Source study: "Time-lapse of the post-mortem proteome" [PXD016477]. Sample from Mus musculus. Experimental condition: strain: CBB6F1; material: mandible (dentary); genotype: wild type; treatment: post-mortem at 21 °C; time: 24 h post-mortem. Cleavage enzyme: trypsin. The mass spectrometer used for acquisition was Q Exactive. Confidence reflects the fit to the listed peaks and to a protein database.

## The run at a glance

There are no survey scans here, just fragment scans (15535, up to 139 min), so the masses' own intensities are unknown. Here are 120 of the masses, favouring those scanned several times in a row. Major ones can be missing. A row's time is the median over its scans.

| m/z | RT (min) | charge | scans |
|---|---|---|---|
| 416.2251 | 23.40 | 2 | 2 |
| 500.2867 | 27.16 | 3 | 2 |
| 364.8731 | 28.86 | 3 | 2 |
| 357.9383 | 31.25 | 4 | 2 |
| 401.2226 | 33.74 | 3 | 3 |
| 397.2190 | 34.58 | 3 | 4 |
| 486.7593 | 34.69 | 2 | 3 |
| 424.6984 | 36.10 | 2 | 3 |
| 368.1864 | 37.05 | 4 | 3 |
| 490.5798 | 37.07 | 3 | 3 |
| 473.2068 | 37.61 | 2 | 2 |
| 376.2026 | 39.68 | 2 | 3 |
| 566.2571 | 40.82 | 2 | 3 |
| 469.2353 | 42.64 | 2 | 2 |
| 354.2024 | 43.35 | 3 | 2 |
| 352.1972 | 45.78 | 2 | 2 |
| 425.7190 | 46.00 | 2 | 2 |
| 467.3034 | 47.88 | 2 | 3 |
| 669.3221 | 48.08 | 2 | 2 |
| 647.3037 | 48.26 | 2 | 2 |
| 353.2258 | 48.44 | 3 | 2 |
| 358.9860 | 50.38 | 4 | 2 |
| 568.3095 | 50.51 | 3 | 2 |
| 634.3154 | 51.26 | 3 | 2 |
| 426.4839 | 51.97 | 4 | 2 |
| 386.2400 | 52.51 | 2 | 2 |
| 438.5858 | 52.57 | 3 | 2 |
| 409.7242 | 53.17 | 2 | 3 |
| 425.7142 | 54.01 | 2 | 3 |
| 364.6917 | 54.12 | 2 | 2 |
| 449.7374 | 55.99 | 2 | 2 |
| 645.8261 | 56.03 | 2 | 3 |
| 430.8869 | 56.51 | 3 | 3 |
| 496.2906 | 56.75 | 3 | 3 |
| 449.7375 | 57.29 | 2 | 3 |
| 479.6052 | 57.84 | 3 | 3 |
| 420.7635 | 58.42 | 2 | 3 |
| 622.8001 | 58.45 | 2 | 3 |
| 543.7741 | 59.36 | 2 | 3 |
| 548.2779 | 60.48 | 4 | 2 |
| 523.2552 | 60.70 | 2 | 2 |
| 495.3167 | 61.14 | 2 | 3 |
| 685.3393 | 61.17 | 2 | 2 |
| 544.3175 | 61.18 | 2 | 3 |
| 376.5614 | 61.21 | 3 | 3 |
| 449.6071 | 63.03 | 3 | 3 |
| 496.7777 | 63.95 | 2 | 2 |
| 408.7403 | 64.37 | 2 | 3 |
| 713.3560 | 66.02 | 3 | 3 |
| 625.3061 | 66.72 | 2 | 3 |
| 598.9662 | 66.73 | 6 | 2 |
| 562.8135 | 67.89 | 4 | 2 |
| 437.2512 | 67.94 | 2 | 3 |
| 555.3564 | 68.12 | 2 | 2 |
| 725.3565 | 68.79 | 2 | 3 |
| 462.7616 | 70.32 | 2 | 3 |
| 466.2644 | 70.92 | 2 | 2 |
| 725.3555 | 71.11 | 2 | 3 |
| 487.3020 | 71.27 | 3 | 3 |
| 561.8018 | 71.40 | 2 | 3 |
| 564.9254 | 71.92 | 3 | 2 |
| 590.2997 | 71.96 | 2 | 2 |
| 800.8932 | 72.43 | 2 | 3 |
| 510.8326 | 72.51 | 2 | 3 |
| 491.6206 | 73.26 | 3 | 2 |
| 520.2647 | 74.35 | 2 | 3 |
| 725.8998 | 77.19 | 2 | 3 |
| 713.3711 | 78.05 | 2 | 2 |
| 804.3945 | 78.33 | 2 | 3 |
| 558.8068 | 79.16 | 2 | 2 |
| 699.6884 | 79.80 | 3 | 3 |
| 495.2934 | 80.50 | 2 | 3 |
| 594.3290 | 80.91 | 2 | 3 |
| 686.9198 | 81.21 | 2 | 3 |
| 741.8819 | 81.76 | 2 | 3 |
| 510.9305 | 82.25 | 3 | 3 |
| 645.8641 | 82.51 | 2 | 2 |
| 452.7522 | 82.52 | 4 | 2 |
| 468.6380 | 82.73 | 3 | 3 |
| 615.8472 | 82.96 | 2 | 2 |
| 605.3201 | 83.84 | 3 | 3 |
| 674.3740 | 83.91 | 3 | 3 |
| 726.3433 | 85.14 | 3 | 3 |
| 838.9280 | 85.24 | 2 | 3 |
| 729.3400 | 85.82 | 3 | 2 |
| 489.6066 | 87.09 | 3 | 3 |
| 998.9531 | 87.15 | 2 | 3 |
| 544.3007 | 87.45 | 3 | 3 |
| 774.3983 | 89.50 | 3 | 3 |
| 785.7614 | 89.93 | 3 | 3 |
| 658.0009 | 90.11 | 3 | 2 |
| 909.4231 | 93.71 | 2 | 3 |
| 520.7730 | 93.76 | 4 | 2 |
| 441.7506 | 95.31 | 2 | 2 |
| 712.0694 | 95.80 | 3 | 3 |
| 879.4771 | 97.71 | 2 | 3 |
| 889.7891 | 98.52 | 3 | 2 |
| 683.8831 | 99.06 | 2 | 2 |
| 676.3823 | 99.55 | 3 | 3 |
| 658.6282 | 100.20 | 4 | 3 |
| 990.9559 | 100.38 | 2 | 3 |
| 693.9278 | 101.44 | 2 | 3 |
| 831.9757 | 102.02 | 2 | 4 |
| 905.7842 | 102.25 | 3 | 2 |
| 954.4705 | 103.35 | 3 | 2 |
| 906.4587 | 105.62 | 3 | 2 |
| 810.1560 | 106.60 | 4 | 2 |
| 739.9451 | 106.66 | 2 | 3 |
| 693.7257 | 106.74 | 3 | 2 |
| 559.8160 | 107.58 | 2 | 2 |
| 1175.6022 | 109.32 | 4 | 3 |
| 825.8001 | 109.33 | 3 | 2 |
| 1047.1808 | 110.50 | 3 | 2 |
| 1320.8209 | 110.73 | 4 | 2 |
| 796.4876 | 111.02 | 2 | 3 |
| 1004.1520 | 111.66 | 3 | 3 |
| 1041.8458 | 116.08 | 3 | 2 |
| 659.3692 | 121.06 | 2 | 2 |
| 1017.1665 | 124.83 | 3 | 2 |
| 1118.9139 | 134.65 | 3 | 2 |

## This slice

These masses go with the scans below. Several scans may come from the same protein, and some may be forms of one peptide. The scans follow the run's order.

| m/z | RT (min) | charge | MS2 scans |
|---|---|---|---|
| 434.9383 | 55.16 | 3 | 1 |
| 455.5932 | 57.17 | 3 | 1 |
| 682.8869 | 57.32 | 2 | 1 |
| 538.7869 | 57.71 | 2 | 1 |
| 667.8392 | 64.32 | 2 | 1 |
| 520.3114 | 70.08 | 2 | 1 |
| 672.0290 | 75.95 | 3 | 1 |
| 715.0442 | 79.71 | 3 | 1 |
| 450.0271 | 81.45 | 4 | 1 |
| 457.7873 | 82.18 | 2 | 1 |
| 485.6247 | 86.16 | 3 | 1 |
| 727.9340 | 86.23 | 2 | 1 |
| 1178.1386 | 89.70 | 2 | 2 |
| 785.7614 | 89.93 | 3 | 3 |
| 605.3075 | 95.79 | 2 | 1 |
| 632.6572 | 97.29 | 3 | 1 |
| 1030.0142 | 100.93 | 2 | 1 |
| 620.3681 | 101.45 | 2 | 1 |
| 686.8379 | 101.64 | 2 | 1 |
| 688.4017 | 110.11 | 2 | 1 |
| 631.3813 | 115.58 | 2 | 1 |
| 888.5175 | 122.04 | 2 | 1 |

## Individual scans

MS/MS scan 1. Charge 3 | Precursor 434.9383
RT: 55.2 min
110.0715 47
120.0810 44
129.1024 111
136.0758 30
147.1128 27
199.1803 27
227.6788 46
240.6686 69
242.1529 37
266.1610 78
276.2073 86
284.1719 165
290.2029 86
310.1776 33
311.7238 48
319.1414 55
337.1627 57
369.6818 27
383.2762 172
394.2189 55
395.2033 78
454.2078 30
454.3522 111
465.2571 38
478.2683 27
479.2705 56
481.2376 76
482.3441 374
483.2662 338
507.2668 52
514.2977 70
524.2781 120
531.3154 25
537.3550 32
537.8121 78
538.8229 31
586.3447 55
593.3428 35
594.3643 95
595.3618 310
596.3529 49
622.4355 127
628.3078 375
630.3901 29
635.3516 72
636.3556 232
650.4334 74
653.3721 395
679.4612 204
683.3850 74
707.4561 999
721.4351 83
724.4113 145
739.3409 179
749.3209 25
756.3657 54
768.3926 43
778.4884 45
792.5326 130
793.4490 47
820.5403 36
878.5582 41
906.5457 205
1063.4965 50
What each peak is:
imm(H): 110.07
y1-H2O+: 129.10
y1+: 147.11
a2+: 199.18
y2-H2O+: 266.16
y2+: 284.17
b5++: 290.20
AQH internal: 337.16
b3+: 383.28
y3-H2O+: 394.22
y3-NH3+: 395.20
a4+: 454.35
y4-H2O+: 465.26
b4+: 482.34
y4+: 483.27
y10++: 538.82
y11++: 595.36
y5+: 596.35
a6+: 622.44
b6+: 650.43
y6+: 653.37
a7+: 679.46
b7+: 707.46
y7+: 724.41
b8+: 820.54
Proposed peptide: LLRVPAGLAQHK
Est. probability: 0.99
From: Decorin (Dcn, P28654)

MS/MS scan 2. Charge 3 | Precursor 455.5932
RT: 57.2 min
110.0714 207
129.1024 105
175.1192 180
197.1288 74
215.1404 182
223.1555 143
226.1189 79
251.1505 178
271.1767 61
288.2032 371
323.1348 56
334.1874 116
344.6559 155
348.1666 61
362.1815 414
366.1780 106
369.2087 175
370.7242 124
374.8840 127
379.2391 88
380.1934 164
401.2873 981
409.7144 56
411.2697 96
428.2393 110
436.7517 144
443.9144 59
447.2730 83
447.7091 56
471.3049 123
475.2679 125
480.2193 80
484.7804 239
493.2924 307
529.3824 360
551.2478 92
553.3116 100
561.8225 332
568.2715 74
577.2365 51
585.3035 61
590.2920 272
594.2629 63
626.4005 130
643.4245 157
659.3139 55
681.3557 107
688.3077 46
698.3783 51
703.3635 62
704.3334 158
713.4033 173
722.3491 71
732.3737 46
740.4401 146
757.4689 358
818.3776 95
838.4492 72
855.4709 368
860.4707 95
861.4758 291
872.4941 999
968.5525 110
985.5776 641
What each peak is:
imm(H): 110.07
y1+: 175.12
a2+: 215.14
LH-CO internal: 223.16
LH internal: 251.15
y2-NH3+: 271.18
y2+: 288.20
b3-H2O+: 362.18
HLD internal: 366.18
y6-NH3++: 370.72
y9+++: 374.88
y6++: 379.24
b3+: 380.19
y3+: 401.29
y7-NH3++: 428.24
y7++: 436.75
b4-H2O+: 475.27
HLDN internal: 480.22
y8-NH3++: 484.78
y8++: 493.29
y4+: 529.38
y9-NH3++: 553.31
y9++: 561.82
b5-H2O+: 590.29
y5-NH3+: 626.40
y5+: 643.42
b6-H2O+: 704.33
b6+: 722.35
y6-NH3+: 740.44
y6+: 757.47
b7-H2O+: 818.38
y7-NH3+: 855.47
y7+: 872.49
y8-NH3+: 968.55
y8+: 985.58
Proposed peptide: ELHLDNNKLLR
Est. probability: 0.99
From: Decorin (Dcn, P28654)

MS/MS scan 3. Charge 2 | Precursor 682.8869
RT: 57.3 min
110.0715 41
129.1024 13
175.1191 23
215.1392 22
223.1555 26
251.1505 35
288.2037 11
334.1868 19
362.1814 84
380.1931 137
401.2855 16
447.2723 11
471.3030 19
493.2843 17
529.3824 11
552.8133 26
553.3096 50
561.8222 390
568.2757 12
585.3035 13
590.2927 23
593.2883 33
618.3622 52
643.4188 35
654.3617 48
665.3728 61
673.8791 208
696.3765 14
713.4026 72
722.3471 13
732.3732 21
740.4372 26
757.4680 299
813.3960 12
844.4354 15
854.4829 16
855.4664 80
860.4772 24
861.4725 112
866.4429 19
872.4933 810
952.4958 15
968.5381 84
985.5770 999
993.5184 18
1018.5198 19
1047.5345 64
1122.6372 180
Same neutral mass as scan 2, in a different charge state and at about the same time. The peaks in common include scan 2's y2+, y3+, y4+, y5+, y6+, y7+, y8+ and y9++.
What each peak is:
imm(H): 110.07
y1+: 175.12
a2+: 215.14
LH-CO internal: 223.16
LH internal: 251.15
y2+: 288.20
b3-H2O+: 362.18
b3+: 380.19
y3+: 401.29
y4+: 529.38
y9-H2O++: 552.81
y9-NH3++: 553.31
y9++: 561.82
b5-H2O+: 590.29
y10++: 618.36
y5+: 643.42
parent-H2O++: 673.88
b6+: 722.35
y6-NH3+: 740.44
y6+: 757.47
y7-H2O+: 854.48
y7-NH3+: 855.47
y7+: 872.49
y8+: 985.58
y9+: 1122.64
Proposed peptide: ELHLDNNKLLR
Est. probability: 0.99
From: Decorin (Dcn, P28654)

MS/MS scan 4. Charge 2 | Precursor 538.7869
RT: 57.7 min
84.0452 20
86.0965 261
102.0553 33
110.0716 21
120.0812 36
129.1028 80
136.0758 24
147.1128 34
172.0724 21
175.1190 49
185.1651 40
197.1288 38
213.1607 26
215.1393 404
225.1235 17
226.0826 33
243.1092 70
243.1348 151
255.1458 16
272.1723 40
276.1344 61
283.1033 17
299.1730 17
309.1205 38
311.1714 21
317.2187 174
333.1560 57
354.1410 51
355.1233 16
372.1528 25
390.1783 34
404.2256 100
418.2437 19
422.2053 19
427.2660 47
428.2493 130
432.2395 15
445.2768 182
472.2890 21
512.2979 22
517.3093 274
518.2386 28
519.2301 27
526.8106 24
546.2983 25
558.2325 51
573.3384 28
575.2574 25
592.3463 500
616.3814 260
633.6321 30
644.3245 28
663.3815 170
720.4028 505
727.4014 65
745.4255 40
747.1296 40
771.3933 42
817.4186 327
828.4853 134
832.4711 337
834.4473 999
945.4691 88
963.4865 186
What each peak is:
imm(E-H2O): 84.05
imm(L/I): 86.10
imm(E): 102.06
imm(F): 120.08
y1-H2O+: 129.10
y1+: 147.11
NG internal: 172.07
a2+: 215.14
b2-H2O+: 225.12
NGA internal: 243.11
b2+: 243.13
FQ internal: 276.13
QGL internal: 299.17
y3+: 317.22
FQG internal: 333.16
ENGA internal: 372.15
NGAF internal: 390.18
y4-H2O+: 427.27
y4-NH3+: 428.25
y4+: 445.28
y5+: 592.35
y6+: 663.38
y7+: 720.40
y8-NH3+: 817.42
y8+: 834.45
y9+: 963.49
Proposed peptide: IENGAFQGLK
Est. probability: 0.90
From: Decorin (Dcn, P28654)

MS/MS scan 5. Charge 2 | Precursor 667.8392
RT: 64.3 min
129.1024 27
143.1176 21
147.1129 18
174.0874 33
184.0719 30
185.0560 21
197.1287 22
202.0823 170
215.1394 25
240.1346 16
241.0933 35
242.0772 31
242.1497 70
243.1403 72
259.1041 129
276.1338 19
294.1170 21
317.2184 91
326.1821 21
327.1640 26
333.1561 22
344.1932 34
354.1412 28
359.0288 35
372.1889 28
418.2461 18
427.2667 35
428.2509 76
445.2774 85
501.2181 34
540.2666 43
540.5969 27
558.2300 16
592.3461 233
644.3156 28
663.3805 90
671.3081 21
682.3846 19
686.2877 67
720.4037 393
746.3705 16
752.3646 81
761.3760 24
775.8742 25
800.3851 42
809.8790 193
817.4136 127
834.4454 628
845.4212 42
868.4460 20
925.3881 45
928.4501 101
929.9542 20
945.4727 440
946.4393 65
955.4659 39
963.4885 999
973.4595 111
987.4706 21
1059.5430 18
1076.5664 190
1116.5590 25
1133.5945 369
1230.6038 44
Against scan 4, the neutral mass is about 258.10 Da heavier. The peaks in common include scan 4's y1+, y3+, y4+, y5+, y6+, y7+, y8+ and y9+.
What each peak is:
y1-H2O+: 129.10
y1+: 147.11
a2+: 174.09
b2-H2O+: 184.07
b2-NH3+: 185.06
b2+: 202.08
b3-H2O+: 241.09
b3-NH3+: 242.08
b3+: 259.10
FQ internal: 276.13
y3+: 317.22
FQG internal: 333.16
a4+: 344.19
b4+: 372.19
y4-H2O+: 427.27
y4-NH3+: 428.25
y4+: 445.28
y5+: 592.35
y6+: 663.38
y7+: 720.40
y8-NH3+: 817.41
y8+: 834.45
y9-H2O+: 945.47
y9+: 963.49
y10-NH3+: 1059.54
y10+: 1076.57
y11-NH3+: 1116.56
y11+: 1133.59
Proposed peptide: NSGIENGAFQGLK
Est. probability: 0.99
From: Decorin (Dcn, P28654)

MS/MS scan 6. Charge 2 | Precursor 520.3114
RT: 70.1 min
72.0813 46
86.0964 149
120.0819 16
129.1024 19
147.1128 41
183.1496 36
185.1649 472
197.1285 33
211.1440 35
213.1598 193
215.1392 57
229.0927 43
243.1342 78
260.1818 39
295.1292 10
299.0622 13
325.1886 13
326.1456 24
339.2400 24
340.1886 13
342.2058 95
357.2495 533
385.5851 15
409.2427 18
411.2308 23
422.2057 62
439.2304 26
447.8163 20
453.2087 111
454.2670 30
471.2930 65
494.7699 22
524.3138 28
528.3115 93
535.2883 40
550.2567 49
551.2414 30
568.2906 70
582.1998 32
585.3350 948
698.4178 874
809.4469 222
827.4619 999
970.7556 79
What each peak is:
imm(V): 72.08
imm(L/I): 86.10
y1-H2O+: 129.10
y1+: 147.11
PL-CO internal: 183.15
a2+: 185.16
PL internal: 211.14
b2+: 213.16
IE-CO internal: 215.14
GGN internal: 229.09
IE internal: 243.13
NPL internal: 325.19
GGNP internal: 326.15
y3-H2O+: 339.24
b3+: 342.21
y3+: 357.25
y4-NH3+: 454.27
y4+: 471.29
y5+: 528.31
y6+: 585.34
y7+: 698.42
y8-H2O+: 809.45
y8+: 827.46
Proposed peptide: VIELGGNPLK
Est. probability: 0.99
From: Decorin (Dcn, P28654)

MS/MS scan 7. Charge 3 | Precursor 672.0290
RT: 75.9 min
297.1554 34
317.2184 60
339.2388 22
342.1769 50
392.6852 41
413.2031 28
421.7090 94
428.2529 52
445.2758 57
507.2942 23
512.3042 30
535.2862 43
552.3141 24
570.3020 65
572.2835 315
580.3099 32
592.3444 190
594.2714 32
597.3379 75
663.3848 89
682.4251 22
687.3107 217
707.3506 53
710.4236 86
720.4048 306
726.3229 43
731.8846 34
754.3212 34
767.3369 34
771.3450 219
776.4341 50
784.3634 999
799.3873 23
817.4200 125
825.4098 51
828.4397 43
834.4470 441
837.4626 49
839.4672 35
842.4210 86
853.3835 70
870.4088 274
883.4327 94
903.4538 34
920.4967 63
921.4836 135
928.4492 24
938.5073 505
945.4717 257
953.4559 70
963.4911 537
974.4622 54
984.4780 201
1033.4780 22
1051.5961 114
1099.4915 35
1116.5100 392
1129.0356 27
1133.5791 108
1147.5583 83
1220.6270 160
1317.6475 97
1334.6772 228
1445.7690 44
Against scan 5, this peptide measures about 679.40 Da heavier. Recurring here: that scan's y3+, y4+, y5+, y6+, y7+, y8+ and y9+. Moved by the same mass: that scan's b3+ to 938.51 (b10+ here), b4+ to 1051.60 (b11+ here).
What each peak is:
y3+: 317.22
PLK internal: 339.24
b4+: 342.18
y4-NH3+: 428.25
y4+: 445.28
b6-NH3+: 535.29
b6+: 552.31
y5+: 592.34
PLKNSG internal: 597.34
y6+: 663.38
y7+: 720.40
y14++: 731.88
b8-H2O+: 776.43
y8-NH3+: 817.42
y16-NH3++: 828.44
y8+: 834.45
b10-H2O+: 920.50
b10-NH3+: 921.48
b10+: 938.51
y9-H2O+: 945.47
y9+: 963.49
b11+: 1051.60
y12+: 1220.63
y13-NH3+: 1317.65
y13+: 1334.68
Proposed peptide: LGGNPLKNSGIENGAFQGLK
Est. probability: 0.99
From: Decorin (Dcn, P28654)

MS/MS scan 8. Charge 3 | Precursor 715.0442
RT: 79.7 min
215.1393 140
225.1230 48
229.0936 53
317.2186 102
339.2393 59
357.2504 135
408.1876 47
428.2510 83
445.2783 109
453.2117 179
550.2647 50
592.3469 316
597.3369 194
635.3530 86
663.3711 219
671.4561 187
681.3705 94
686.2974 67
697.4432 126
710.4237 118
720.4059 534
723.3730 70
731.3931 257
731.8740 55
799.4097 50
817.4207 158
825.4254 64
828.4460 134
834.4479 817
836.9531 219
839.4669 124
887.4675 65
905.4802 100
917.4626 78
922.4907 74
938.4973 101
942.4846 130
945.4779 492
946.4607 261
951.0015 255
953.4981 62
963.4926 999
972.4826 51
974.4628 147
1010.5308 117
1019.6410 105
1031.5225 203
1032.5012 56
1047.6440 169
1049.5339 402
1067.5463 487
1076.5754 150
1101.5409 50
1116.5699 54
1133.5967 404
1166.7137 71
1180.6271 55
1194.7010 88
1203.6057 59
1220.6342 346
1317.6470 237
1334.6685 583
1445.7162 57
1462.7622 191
Relative to scan 7, this peptide measures about 129.05 Da heavier. Shared peaks include that scan's y3+, y4+, y5+, y7+, y8+, y9+, y12+ and y13+. Shifted by that mass: that scan's b10+ to 1067.55 (b11+ here), b11+ to 1180.63 (b12+ here).
What each peak is:
a2+: 215.14
b2-H2O+: 225.12
GGN internal: 229.09
y3+: 317.22
PLK internal: 339.24
y4-NH3+: 428.25
y4+: 445.28
b5-H2O+: 453.21
b6-H2O+: 550.26
y5+: 592.35
PLKNSG internal: 597.34
y7+: 720.41
y14-NH3++: 723.37
y8-NH3+: 817.42
y16-NH3++: 828.45
y8+: 834.45
y16++: 836.95
b9-H2O+: 905.48
y18++: 922.49
y9-H2O+: 945.48
y9-NH3+: 946.46
y19++: 951.00
y9+: 963.49
b10+: 1010.53
b11-H2O+: 1049.53
b11+: 1067.55
y10+: 1076.58
y11-NH3+: 1116.57
y11+: 1133.60
b12+: 1180.63
y12-NH3+: 1203.61
y12+: 1220.63
y13-NH3+: 1317.65
y13+: 1334.67
y14+: 1462.76
Proposed peptide: ELGGNPLKNSGIENGAFQGLK
Est. probability: 0.99
From: Decorin (Dcn, P28654)

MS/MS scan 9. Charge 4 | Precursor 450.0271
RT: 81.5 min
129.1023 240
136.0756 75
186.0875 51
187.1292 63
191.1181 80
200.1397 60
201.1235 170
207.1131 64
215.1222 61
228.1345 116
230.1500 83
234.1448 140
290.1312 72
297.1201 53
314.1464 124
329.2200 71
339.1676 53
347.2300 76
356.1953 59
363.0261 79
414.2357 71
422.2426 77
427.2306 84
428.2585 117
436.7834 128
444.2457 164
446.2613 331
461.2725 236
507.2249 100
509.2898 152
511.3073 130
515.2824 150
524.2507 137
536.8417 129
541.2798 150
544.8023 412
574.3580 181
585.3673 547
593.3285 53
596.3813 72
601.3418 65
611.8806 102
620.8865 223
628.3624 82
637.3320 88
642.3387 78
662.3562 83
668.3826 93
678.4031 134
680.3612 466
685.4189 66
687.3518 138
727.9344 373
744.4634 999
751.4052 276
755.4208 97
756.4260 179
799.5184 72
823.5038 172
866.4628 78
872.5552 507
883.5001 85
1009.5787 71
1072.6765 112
What each peak is:
y1-H2O+: 129.10
IN-CO internal: 200.14
SL internal: 201.12
IN internal: 228.13
TK internal: 230.15
y2+: 234.14
y9+++: 329.22
y3+: 347.23
KVDA internal: 414.24
y8++: 436.78
y4-NH3+: 444.25
y4+: 461.27
y10++: 536.84
y5+: 574.36
y11++: 585.37
PSLKGL internal: 596.38
y12-H2O++: 611.88
y12++: 620.89
b6+: 628.36
y13++: 678.40
y14++: 727.93
y7+: 744.46
y8+: 872.56
y10+: 1072.68
Proposed peptide: ITKVDAPSLKGLINLSK
Est. probability: 0.99
From: Decorin (Dcn, P28654)

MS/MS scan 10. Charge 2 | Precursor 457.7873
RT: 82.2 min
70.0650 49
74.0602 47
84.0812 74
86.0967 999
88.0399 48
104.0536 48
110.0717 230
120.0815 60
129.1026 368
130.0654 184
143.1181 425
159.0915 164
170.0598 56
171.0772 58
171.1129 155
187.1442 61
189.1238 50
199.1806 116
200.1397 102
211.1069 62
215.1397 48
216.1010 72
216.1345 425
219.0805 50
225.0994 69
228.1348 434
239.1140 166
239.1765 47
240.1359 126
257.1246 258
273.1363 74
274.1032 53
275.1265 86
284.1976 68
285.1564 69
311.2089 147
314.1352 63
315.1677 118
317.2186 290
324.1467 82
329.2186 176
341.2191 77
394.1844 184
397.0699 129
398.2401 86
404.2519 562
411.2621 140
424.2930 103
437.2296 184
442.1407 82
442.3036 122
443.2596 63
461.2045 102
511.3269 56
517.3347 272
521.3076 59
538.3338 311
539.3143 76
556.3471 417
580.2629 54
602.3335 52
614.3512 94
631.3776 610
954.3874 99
What each peak is:
imm(K-NH3): 84.08
imm(L/I): 86.10
a2+: 143.12
b2+: 171.11
y2+: 189.12
b3+: 284.20
LSK-H2O internal: 311.21
NLS internal: 315.17
y3+: 317.22
LSK internal: 329.22
LIN internal: 341.22
b4+: 398.24
y4+: 404.25
b8-H2O++: 411.26
LSKL internal: 442.30
NLSK internal: 443.26
b5+: 511.33
y5+: 517.33
y6-NH3+: 614.35
y6+: 631.38
Proposed peptide: GLINLSKLG
Est. probability: 0.99
From: Decorin (Dcn, P28654)

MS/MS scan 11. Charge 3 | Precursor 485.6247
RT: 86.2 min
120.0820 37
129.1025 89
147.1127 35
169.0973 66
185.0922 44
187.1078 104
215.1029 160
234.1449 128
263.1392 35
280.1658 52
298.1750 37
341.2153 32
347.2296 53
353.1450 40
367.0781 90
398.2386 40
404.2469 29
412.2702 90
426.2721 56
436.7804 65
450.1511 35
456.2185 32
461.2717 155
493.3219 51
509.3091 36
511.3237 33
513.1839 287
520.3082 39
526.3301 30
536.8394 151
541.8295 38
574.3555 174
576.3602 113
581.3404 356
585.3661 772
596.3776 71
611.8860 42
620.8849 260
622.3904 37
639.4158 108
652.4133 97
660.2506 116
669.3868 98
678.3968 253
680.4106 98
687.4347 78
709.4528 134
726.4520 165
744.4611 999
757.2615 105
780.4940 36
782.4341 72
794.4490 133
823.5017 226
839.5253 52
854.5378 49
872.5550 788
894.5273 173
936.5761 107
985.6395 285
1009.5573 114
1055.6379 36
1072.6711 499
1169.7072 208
Compared with scan 9, this peptide measures about 342.23 Da lighter. Shared peaks include scan 9's y7+, y8+, y8++, y10+, y10++, y11++, y12++ and y13++.
What each peak is:
y1-H2O+: 129.10
y1+: 147.11
AP internal: 169.10
PS internal: 185.09
a2+: 187.11
b2+: 215.10
y2+: 234.14
PSL-H2O internal: 280.17
PSL internal: 298.18
LIN internal: 341.22
y3+: 347.23
GLIN internal: 398.24
PSLK internal: 426.27
y8++: 436.78
y4+: 461.27
y9++: 493.32
y10++: 536.84
y5+: 574.36
y11-H2O++: 576.36
y11++: 585.37
PSLKGL internal: 596.38
y12++: 620.88
y13-H2O++: 669.39
y13++: 678.40
y6+: 687.43
y7-H2O+: 726.45
y7+: 744.46
y8-H2O+: 854.54
y8+: 872.56
y9+: 985.64
y10-NH3+: 1055.64
y10+: 1072.67
Proposed peptide: VDAPSLKGLINLSK
Est. probability: 0.99
From: Decorin (Dcn, P28654)

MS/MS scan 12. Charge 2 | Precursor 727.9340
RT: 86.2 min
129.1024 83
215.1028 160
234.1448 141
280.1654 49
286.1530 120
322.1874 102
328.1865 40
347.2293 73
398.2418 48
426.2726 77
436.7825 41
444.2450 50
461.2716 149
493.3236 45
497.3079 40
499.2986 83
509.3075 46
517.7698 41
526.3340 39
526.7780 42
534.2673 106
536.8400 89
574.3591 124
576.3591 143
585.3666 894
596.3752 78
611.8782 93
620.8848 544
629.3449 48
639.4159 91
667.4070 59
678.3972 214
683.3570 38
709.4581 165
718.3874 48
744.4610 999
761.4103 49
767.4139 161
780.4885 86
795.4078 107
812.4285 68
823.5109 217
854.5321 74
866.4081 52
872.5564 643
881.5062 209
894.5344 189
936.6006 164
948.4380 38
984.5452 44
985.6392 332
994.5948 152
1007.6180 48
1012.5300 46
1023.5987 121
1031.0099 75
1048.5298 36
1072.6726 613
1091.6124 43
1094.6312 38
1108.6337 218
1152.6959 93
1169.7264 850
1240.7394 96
The same neutral mass as scan 11, in a different charge state and at about the same time. The peaks in common include scan 11's y8++, y9+, y9++, y10+, y10++, y11++, y12++ and y13++.
What each peak is:
y1-H2O+: 129.10
b2+: 215.10
y2+: 234.14
y3+: 347.23
GLIN internal: 398.24
PSLK internal: 426.27
y8++: 436.78
y4-NH3+: 444.25
y4+: 461.27
y9++: 493.32
y10++: 536.84
y5+: 574.36
y11-H2O++: 576.36
y11++: 585.37
PSLKGL internal: 596.38
y12-H2O++: 611.88
y12++: 620.88
y13++: 678.40
y7+: 744.46
y8+: 872.56
b9+: 881.51
y9+: 985.64
b10+: 994.59
y10+: 1072.67
b11-NH3+: 1091.61
b11+: 1108.63
y11-NH3+: 1152.70
y11+: 1169.73
Proposed peptide: VDAPSLKGLINLSK
Est. probability: 0.99
From: Decorin (Dcn, P28654)

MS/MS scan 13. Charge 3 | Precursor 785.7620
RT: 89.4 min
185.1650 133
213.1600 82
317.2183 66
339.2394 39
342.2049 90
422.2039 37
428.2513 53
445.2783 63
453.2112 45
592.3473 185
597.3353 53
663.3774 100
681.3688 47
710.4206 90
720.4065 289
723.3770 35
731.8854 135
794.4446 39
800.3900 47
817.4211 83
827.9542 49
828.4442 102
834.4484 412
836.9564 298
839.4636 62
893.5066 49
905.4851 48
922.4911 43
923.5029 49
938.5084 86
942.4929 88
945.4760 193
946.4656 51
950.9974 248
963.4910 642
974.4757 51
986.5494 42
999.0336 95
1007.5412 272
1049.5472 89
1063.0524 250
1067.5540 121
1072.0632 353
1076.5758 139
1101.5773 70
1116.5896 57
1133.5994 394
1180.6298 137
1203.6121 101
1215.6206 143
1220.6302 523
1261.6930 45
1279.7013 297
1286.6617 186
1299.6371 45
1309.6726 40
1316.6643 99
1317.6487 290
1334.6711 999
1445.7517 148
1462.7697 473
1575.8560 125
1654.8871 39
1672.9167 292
Compared with scan 8, the neutral mass is about 212.15 Da heavier. Shared peaks include that scan's y10+, y11+, y12+, y13+, y14+, y16++, y18++ and y19++. Shifted by that mass: that scan's b11+ to 1279.70 (b13+ here).
What each peak is:
a2+: 185.17
b2+: 213.16
y3+: 317.22
PLK internal: 339.24
b3+: 342.20
y4-NH3+: 428.25
y4+: 445.28
y5+: 592.35
PLKNSG internal: 597.34
y6+: 663.38
y7+: 720.41
y14-NH3++: 723.38
y14++: 731.89
y8-NH3+: 817.42
y16-H2O++: 827.95
y16-NH3++: 828.44
y8+: 834.45
y16++: 836.96
b9+: 893.51
y18++: 922.49
y19-NH3++: 942.49
y9-H2O+: 945.48
y9-NH3+: 946.47
y19++: 951.00
y9+: 963.49
y20-NH3++: 999.03
y20++: 1007.54
y21-H2O++: 1063.05
y21++: 1072.06
y10+: 1076.58
y11+: 1133.60
y12-NH3+: 1203.61
y12+: 1220.63
b13-H2O+: 1261.69
b13+: 1279.70
y13-H2O+: 1316.66
y13-NH3+: 1317.65
y13+: 1334.67
y14-NH3+: 1445.75
y14+: 1462.77
y15+: 1575.86
y16-H2O+: 1654.89
y16+: 1672.92
Proposed peptide: VIELGGNPLKNSGIENGAFQGLK
Est. probability: 0.99
From: Decorin (Dcn, P28654)

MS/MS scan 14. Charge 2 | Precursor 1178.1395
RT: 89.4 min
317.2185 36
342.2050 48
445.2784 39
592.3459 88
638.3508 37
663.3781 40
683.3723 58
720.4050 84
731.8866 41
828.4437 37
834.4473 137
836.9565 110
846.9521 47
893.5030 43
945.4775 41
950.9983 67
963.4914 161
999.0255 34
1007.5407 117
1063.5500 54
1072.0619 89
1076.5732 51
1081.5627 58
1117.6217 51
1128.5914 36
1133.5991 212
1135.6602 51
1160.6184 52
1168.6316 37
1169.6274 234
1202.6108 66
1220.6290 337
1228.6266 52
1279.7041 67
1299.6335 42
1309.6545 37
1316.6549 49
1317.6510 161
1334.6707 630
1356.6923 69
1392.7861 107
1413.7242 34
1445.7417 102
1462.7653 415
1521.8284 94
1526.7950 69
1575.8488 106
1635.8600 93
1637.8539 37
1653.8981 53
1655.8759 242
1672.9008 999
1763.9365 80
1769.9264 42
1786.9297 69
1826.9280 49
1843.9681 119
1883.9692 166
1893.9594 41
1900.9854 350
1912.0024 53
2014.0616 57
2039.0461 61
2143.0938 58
Same neutral mass as scan 13, at another charge and at about the same time. The peaks in common include scan 13's y14+, y14++, y15+, y16+, y16++, y19++, y20++ and y21++.
What each peak is:
y3+: 317.22
b3+: 342.21
y4+: 445.28
y5+: 592.35
y6+: 663.38
b7+: 683.37
y7+: 720.41
y14++: 731.89
y16-NH3++: 828.44
y8+: 834.45
y16++: 836.96
b17++: 846.95
b9+: 893.50
y9-H2O+: 945.48
y19++: 951.00
y9+: 963.49
y20-NH3++: 999.03
y20++: 1007.54
y21-NH3++: 1063.55
y21++: 1072.06
y10+: 1076.57
y11+: 1133.60
parent-NH3++: 1169.63
y12-H2O+: 1202.61
y12+: 1220.63
b13+: 1279.70
y13-H2O+: 1316.65
y13-NH3+: 1317.65
y13+: 1334.67
b14+: 1392.79
y14-NH3+: 1445.74
y14+: 1462.77
b15+: 1521.83
y15+: 1575.85
b16+: 1635.86
y16-NH3+: 1655.88
y16+: 1672.90
b18+: 1763.94
y17-NH3+: 1769.93
y18-NH3+: 1826.93
y18+: 1843.97
y19-NH3+: 1883.97
b19-NH3+: 1893.96
y19+: 1900.99
y20+: 2014.06
b20+: 2039.05
Proposed peptide: VIELGGNPLKNSGIENGAFQGLK
Est. probability: 0.99
From: Decorin (Dcn, P28654)

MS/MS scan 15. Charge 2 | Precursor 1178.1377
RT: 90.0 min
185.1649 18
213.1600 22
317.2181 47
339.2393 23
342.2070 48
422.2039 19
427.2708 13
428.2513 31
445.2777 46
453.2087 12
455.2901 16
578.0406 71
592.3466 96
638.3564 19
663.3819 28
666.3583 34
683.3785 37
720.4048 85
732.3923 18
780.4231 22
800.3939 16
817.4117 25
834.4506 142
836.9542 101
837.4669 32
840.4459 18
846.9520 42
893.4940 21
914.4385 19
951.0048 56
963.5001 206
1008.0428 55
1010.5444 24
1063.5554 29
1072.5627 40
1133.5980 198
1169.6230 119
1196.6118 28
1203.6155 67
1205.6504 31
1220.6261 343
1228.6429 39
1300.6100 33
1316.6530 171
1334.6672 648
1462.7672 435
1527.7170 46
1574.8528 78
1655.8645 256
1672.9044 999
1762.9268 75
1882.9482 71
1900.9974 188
The same neutral mass as scan 13, in a different charge state. Recurring here: scan 13's y9+, y11+, y12+, y13+, y14+, y16+, y16++ and y19++.
What each peak is:
a2+: 185.16
b2+: 213.16
y3+: 317.22
PLK internal: 339.24
b3+: 342.21
y4-NH3+: 428.25
y4+: 445.28
b4+: 455.29
y5+: 592.35
y6+: 663.38
b7+: 683.38
y7+: 720.40
b8+: 780.42
y8-NH3+: 817.41
y8+: 834.45
y16++: 836.95
b17++: 846.95
y19++: 951.00
y9+: 963.50
y21-NH3++: 1063.56
y11+: 1133.60
parent-NH3++: 1169.62
y12-NH3+: 1203.62
b12-NH3+: 1205.65
y12+: 1220.63
y13-H2O+: 1316.65
y13+: 1334.67
y14+: 1462.77
y16-NH3+: 1655.86
y16+: 1672.90
y19+: 1901.00
Proposed peptide: VIELGGNPLKNSGIENGAFQGLK
Est. probability: 0.99
From: Decorin (Dcn, P28654)

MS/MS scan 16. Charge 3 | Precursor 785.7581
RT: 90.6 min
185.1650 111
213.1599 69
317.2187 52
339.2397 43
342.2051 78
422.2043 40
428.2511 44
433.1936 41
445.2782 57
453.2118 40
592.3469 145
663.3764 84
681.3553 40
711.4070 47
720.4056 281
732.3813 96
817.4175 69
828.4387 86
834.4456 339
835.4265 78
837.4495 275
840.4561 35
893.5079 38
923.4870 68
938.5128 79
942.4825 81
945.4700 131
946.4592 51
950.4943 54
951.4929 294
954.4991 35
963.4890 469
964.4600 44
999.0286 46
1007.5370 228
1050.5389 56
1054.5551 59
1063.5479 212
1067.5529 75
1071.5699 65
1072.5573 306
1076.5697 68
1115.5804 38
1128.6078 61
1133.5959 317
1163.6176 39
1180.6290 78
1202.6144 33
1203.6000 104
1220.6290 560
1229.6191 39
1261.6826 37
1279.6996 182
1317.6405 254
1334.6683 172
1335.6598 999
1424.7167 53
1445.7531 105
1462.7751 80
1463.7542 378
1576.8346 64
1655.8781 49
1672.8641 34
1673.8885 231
Same neutral mass as scan 15, at another charge. The peaks in common include that scan's y6+, y7+, y8+, y9+, y11+, y12+, y13+ and y14+.
What each peak is:
a2+: 185.17
b2+: 213.16
y3+: 317.22
PLK internal: 339.24
b3+: 342.21
y4-NH3+: 428.25
y4+: 445.28
y5+: 592.35
y6+: 663.38
y7+: 720.41
y8-NH3+: 817.42
y16-NH3++: 828.44
y8+: 834.45
b9+: 893.51
y19-NH3++: 942.48
y9-H2O+: 945.47
y9-NH3+: 946.46
y9+: 963.49
y20-NH3++: 999.03
y20++: 1007.54
y21-NH3++: 1063.55
y10+: 1076.57
y11-H2O+: 1115.58
y22++: 1128.61
y11+: 1133.60
y12-H2O+: 1202.61
y12-NH3+: 1203.60
y12+: 1220.63
b13-H2O+: 1261.68
b13+: 1279.70
y13-NH3+: 1317.64
y13+: 1334.67
y14-NH3+: 1445.75
y14+: 1462.78
y16-NH3+: 1655.88
Proposed peptide: VIELGGNPLKNSGIENGAFQGLK
Est. probability: 0.99
From: Decorin (Dcn, P28654)

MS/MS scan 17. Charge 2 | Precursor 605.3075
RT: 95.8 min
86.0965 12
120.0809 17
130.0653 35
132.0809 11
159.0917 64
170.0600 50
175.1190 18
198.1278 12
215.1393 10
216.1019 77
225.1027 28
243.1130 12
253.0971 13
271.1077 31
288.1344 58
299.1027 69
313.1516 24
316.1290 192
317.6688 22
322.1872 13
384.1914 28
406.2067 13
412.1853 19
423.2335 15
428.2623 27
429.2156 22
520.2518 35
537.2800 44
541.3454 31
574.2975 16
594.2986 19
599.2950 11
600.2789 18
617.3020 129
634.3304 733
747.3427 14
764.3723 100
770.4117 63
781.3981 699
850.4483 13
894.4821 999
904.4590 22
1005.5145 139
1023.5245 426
What each peak is:
imm(L/I): 86.10
imm(F): 120.08
imm(W): 159.09
y1+: 175.12
a2+: 288.13
PNT internal: 313.15
b2+: 316.13
y5++: 317.67
y2+: 322.19
y3-NH3+: 406.21
y3+: 423.23
b3+: 429.22
y4-NH3+: 520.25
y4+: 537.28
y5-NH3+: 617.30
y5+: 634.33
y6-NH3+: 764.37
y6+: 781.40
y7+: 894.48
y8-H2O+: 1005.51
y8+: 1023.52
Proposed peptide: WEIFPNTFR
Est. probability: 0.99
From: Decorin (Dcn, P28654)

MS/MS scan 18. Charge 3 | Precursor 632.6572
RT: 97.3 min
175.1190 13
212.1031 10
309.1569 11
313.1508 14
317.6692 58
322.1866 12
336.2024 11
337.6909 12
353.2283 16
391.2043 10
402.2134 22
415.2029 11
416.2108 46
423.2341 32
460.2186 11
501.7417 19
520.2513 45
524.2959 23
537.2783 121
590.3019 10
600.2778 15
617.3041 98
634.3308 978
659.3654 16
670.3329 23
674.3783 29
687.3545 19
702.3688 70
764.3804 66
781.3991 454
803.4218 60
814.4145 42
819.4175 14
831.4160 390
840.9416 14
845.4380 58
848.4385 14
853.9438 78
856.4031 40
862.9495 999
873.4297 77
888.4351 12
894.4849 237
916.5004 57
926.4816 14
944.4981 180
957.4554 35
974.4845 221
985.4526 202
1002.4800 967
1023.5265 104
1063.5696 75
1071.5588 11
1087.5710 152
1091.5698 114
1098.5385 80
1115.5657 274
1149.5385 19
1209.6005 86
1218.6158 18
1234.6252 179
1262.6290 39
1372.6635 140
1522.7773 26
Against scan 17, the neutral mass is about 686.35 Da heavier. Shared peaks include scan 17's y2+, y3+, y4+, y5+, y5++, y6+, y7+ and y8+. Shifted by that mass: scan 17's b2+ to 1002.48 (b8+ here), b3+ to 1115.57 (b9+ here).
What each peak is:
y1+: 175.12
NP internal: 212.10
y5-NH3++: 309.16
PNT internal: 313.15
y5++: 317.67
y2+: 322.19
PVR internal: 353.23
y6++: 391.20
y3+: 423.23
FPNT internal: 460.22
b8++: 501.74
y4-NH3+: 520.25
b5+: 524.30
y4+: 537.28
y5-NH3+: 617.30
y5+: 634.33
a6+: 659.37
b6-NH3+: 670.33
b6+: 687.35
PVRYW internal: 702.37
y6-NH3+: 764.38
y6+: 781.40
y12++: 814.41
PVRYWE internal: 831.42
a7+: 845.44
y13-H2O++: 853.94
b7-NH3+: 856.40
y13++: 862.95
b7+: 873.43
y7+: 894.48
a8+: 974.48
b8-NH3+: 985.45
b8+: 1002.48
y8+: 1023.53
a9+: 1087.57
b9-NH3+: 1098.54
b9+: 1115.57
y9+: 1209.60
b10+: 1262.63
y10+: 1372.66
Proposed peptide: GNPVRYWEIFPNTFR
Est. probability: 0.99
From: Decorin (Dcn, P28654)

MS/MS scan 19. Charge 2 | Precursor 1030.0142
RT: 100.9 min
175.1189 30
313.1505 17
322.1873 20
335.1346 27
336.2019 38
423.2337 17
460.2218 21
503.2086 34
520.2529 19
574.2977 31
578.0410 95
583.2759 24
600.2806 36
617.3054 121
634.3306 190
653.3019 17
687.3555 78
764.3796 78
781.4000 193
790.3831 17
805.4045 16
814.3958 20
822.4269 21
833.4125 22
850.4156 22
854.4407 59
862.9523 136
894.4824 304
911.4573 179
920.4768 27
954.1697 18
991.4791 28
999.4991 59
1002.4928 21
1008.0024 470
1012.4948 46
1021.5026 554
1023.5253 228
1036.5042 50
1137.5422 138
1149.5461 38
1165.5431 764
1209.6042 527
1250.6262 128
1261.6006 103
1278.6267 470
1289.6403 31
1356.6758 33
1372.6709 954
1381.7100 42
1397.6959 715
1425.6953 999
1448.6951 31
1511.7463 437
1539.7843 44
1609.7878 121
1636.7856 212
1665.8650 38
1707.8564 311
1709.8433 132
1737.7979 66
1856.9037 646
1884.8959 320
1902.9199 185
Compared with scan 18, this peptide measures about 163.06 Da heavier. Shared peaks include scan 18's y3+, y5+, y6+, y7+, y8+, y9+, y10+ and y13++. Shifted by that mass, divided by the ion's charge: that scan's b5+ to 687.36 (b6+ here), b6+ to 850.42 (b7+ here), b7+ to 1036.50 (b8+ here), b8+ to 1165.54 (b9+ here), b8++ to 583.28 (b9++ here).
What each peak is:
y1+: 175.12
PNT internal: 313.15
y2+: 322.19
b3+: 335.13
y3+: 423.23
FPNT internal: 460.22
y4-NH3+: 520.25
b9++: 583.28
y5-NH3+: 617.31
y5+: 634.33
b6+: 687.36
y6-NH3+: 764.38
y6+: 781.40
a7+: 822.43
b7+: 850.42
y13-NH3++: 854.44
y13++: 862.95
y7+: 894.48
y14-NH3++: 911.46
parent-NH3++: 1021.50
y8+: 1023.53
b8+: 1036.50
a9+: 1137.54
b9+: 1165.54
y9+: 1209.60
a10+: 1250.63
b10-NH3+: 1261.60
b10+: 1278.63
y10+: 1372.67
a11+: 1397.70
b11+: 1425.70
y11-NH3+: 1511.75
b13+: 1636.79
y13-NH3+: 1707.86
a15+: 1856.90
b15+: 1884.90
Proposed peptide: YGNPVRYWEIFPNTFR
Est. probability: 0.99
From: Decorin (Dcn, P28654)

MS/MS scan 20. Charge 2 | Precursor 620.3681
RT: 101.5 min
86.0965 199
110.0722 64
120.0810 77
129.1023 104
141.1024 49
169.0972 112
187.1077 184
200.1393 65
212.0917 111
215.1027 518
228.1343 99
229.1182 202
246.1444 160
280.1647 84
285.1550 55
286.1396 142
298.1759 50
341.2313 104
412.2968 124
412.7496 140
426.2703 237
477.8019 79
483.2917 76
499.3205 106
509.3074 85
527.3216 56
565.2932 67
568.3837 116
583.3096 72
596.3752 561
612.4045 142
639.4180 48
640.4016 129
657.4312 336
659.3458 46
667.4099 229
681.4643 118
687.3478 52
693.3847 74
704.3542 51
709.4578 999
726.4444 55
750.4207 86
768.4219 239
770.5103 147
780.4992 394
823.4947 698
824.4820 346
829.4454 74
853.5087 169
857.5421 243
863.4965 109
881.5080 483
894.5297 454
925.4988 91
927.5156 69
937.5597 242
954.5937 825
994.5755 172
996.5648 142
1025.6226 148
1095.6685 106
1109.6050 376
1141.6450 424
Relative to scan 11, the neutral mass is about 215.13 Da lighter. The peaks in common include that scan's b2+. Moved by the same mass, divided by the ion's charge: scan 11's y4+ to 246.14 (y2+ here), y8+ to 657.43 (y6+ here), y9+ to 770.51 (y7+ here), y10+ to 857.54 (y8+ here), y11++ to 477.80 (y9++ here).
What each peak is:
imm(L/I): 86.10
a2+: 187.11
b2+: 215.10
y2-H2O+: 228.13
y2-NH3+: 229.12
y2+: 246.14
PSL-H2O internal: 280.16
b3+: 286.14
PSL internal: 298.18
PSLK internal: 426.27
y9++: 477.80
PSLKG internal: 483.29
b6-H2O+: 565.29
b6+: 583.31
PSLKGL internal: 596.38
y6-NH3+: 640.40
y6+: 657.43
b7-H2O+: 693.38
b8-H2O+: 750.42
b8+: 768.42
y7+: 770.51
a9+: 853.51
y8+: 857.54
b9-H2O+: 863.50
b9+: 881.51
y9-NH3+: 937.56
y9+: 954.59
y10+: 1025.62
Proposed peptide: VDAPSLKGLINL
Est. probability: 0.99
From: Decorin (Dcn, P28654)

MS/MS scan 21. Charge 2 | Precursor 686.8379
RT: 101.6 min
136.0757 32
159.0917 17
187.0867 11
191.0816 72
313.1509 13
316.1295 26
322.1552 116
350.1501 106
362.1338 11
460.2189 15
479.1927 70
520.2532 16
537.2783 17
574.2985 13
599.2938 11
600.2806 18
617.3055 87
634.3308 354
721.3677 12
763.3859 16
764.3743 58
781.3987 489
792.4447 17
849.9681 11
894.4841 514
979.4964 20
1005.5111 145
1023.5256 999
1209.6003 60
Relative to scan 17, the neutral mass is about 163.06 Da heavier. Shared peaks include that scan's y4+, y5+, y6+, y7+ and y8+. Moved by the same mass: that scan's b2+ to 479.19 (b3+ here).
What each peak is:
imm(Y): 136.08
imm(W): 159.09
PNT internal: 313.15
WE internal: 316.13
a2+: 322.16
b2+: 350.15
FPNT internal: 460.22
b3+: 479.19
y4-NH3+: 520.25
y4+: 537.28
y5-NH3+: 617.31
y5+: 634.33
y6-H2O+: 763.39
y6-NH3+: 764.37
y6+: 781.40
y7+: 894.48
y8-H2O+: 1005.51
y8+: 1023.53
y9+: 1209.60
Proposed peptide: YWEIFPNTFR
Est. probability: 0.99
From: Decorin (Dcn, P28654)

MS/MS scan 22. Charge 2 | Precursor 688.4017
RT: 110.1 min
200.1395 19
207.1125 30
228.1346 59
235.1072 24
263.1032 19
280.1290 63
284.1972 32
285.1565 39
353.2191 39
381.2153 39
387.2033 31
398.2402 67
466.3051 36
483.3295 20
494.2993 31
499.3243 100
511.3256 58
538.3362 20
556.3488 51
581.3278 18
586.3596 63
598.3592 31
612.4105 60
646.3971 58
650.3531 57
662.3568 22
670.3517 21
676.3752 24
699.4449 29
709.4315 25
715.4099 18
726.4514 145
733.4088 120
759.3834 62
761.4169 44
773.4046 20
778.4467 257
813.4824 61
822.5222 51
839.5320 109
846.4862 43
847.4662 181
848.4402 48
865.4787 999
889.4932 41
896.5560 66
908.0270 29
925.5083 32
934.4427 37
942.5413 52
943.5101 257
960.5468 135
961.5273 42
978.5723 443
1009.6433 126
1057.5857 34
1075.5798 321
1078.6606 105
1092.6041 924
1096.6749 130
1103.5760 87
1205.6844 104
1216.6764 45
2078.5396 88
Relative to scan 10, the neutral mass is about 461.23 Da heavier. Shared peaks include scan 10's b3+, b4+ and b5+. Moved by the same mass: that scan's y2+ to 650.35 (y6+ here), y3+ to 778.45 (y7+ here), y4+ to 865.48 (y8+ here), y5+ to 978.57 (y9+ here), y6+ to 1092.60 (y10+ here).
What each peak is:
IN-CO internal: 200.14
SF-CO internal: 207.11
IN internal: 228.13
SF internal: 235.11
y2-NH3+: 263.10
y2+: 280.13
b3+: 284.20
b4-NH3+: 381.22
b4+: 398.24
a5+: 483.33
b5-NH3+: 494.30
b5+: 511.33
b6-NH3+: 581.33
b6+: 598.36
y6+: 650.35
b7-NH3+: 709.43
b7+: 726.45
y7-NH3+: 761.42
y7+: 778.45
b8+: 839.53
y8-H2O+: 847.47
y8+: 865.48
b9+: 896.56
y9-H2O+: 960.55
y9-NH3+: 961.53
y9+: 978.57
b10+: 1009.64
y10-NH3+: 1075.58
b11-H2O+: 1078.66
y10+: 1092.60
b11+: 1096.67
y11+: 1205.68
Proposed peptide: GLINLSKLGLSFN
Est. probability: 0.99
From: Decorin (Dcn, P28654)

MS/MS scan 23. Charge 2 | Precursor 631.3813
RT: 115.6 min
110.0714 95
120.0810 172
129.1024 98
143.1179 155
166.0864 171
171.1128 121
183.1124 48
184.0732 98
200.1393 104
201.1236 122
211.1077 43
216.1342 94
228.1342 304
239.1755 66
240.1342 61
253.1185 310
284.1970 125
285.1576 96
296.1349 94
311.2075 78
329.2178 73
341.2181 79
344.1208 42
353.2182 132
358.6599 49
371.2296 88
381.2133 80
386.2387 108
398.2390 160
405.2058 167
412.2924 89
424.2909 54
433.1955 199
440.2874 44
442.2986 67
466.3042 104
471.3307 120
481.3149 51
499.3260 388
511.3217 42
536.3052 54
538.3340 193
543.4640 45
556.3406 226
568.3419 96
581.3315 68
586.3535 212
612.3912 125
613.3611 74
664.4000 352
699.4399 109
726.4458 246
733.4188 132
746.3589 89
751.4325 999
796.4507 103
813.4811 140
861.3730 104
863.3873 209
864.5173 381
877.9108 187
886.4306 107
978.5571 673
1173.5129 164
Relative to scan 22, this peptide measures about 114.04 Da lighter. Recurring here: scan 22's b3+, b4+, b5+ and b7+. Moved by the same mass: that scan's y2+ to 166.09 (y1+ here), y6+ to 536.31 (y5+ here), y7+ to 664.40 (y6+ here), y8+ to 751.43 (y7+ here), y9+ to 864.52 (y8+ here).
What each peak is:
imm(F): 120.08
a2+: 143.12
y1+: 166.09
b2+: 171.11
LS-H2O internal: 183.11
IN-CO internal: 200.14
LS internal: 201.12
SK internal: 216.13
IN internal: 228.13
y2+: 253.12
b3+: 284.20
LSK-H2O internal: 311.21
LSK internal: 329.22
LIN internal: 341.22
LGLS internal: 371.23
b4-NH3+: 381.21
SKLG internal: 386.24
b4+: 398.24
y4-H2O+: 405.21
KLGL internal: 412.29
LSKL internal: 442.30
b5+: 511.32
y5+: 536.31
b6-NH3+: 581.33
y6+: 664.40
b7+: 726.45
y7-H2O+: 733.42
y7+: 751.43
y8+: 864.52
y9+: 978.56
Proposed peptide: GLINLSKLGLSF
Est. probability: 0.99
From: Decorin (Dcn, P28654)

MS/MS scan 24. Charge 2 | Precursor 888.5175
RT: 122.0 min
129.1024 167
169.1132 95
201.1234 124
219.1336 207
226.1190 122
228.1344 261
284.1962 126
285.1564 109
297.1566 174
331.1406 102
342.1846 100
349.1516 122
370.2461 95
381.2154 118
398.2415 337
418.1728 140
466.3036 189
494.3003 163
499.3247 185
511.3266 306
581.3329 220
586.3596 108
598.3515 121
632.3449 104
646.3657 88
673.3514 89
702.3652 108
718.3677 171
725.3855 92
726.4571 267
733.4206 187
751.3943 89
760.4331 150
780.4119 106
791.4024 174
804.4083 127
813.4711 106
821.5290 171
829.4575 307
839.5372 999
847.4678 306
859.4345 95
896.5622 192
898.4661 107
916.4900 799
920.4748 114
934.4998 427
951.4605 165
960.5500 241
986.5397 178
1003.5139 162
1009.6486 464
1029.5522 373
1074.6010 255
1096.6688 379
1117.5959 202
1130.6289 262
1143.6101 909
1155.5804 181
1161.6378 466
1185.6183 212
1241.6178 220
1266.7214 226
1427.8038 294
Against scan 22, this peptide measures about 400.23 Da heavier. The peaks in common include that scan's b4+, b5+, b6+, b7+, b8+, b9+, b10+ and b11+.
What each peak is:
y2-H2O+: 201.12
y2+: 219.13
b3+: 284.20
SFN-H2O internal: 331.14
SFN internal: 349.15
a4+: 370.25
b4-NH3+: 381.22
b4+: 398.24
b5-NH3+: 494.30
b5+: 511.33
b6-NH3+: 581.33
b6+: 598.35
b7+: 726.46
b8-H2O+: 821.53
b8+: 839.54
b9+: 896.56
y9-NH3+: 920.47
b10+: 1009.65
b11+: 1096.67
y11-NH3+: 1161.64
b14-NH3+: 1427.80
Proposed peptide: GLINLSKLGLSFNSITV
Est. probability: 0.99
From: Decorin (Dcn, P28654)

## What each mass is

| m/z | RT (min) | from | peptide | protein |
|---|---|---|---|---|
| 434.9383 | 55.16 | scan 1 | LLRVPAGLAQHK | Dcn |
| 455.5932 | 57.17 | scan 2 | ELHLDNNKLLR | Dcn |
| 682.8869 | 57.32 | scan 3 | ELHLDNNKLLR | Dcn |
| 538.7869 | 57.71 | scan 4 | IENGAFQGLK | Dcn |
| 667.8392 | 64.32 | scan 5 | NSGIENGAFQGLK | Dcn |
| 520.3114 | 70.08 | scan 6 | VIELGGNPLK | Dcn |
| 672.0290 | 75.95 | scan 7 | LGGNPLKNSGIENGAFQGLK | Dcn |
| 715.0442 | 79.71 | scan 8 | ELGGNPLKNSGIENGAFQGLK | Dcn |
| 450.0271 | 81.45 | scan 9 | ITKVDAPSLKGLINLSK | Dcn |
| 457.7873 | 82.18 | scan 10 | GLINLSKLG | Dcn |
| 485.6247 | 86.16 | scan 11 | VDAPSLKGLINLSK | Dcn |
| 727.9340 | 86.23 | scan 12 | VDAPSLKGLINLSK | Dcn |
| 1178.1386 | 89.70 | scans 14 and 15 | VIELGGNPLKNSGIENGAFQGLK | Dcn |
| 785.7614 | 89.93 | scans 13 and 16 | VIELGGNPLKNSGIENGAFQGLK | Dcn |
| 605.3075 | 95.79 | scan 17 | WEIFPNTFR | Dcn |
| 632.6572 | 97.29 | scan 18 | GNPVRYWEIFPNTFR | Dcn |
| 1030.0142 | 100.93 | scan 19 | YGNPVRYWEIFPNTFR | Dcn |
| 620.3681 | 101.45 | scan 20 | VDAPSLKGLINL | Dcn |
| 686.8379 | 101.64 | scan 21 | YWEIFPNTFR | Dcn |
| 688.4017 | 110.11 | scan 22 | GLINLSKLGLSFN | Dcn |
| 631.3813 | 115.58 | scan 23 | GLINLSKLGLSF | Dcn |
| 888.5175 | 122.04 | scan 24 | GLINLSKLGLSFNSITV | Dcn |

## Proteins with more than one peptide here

- Scans 1, 2, 3, 4, 5, 6, 7, 8, 9, 10, 11, 12, 13, 14, 15, 16, 17, 18, 19, 20, 21, 22, 23 and 24: 19 peptides of Decorin (Dcn, P28654). These scans cover residues 173-195, 228-254, 268-287 and 325-340 of its 354 residues.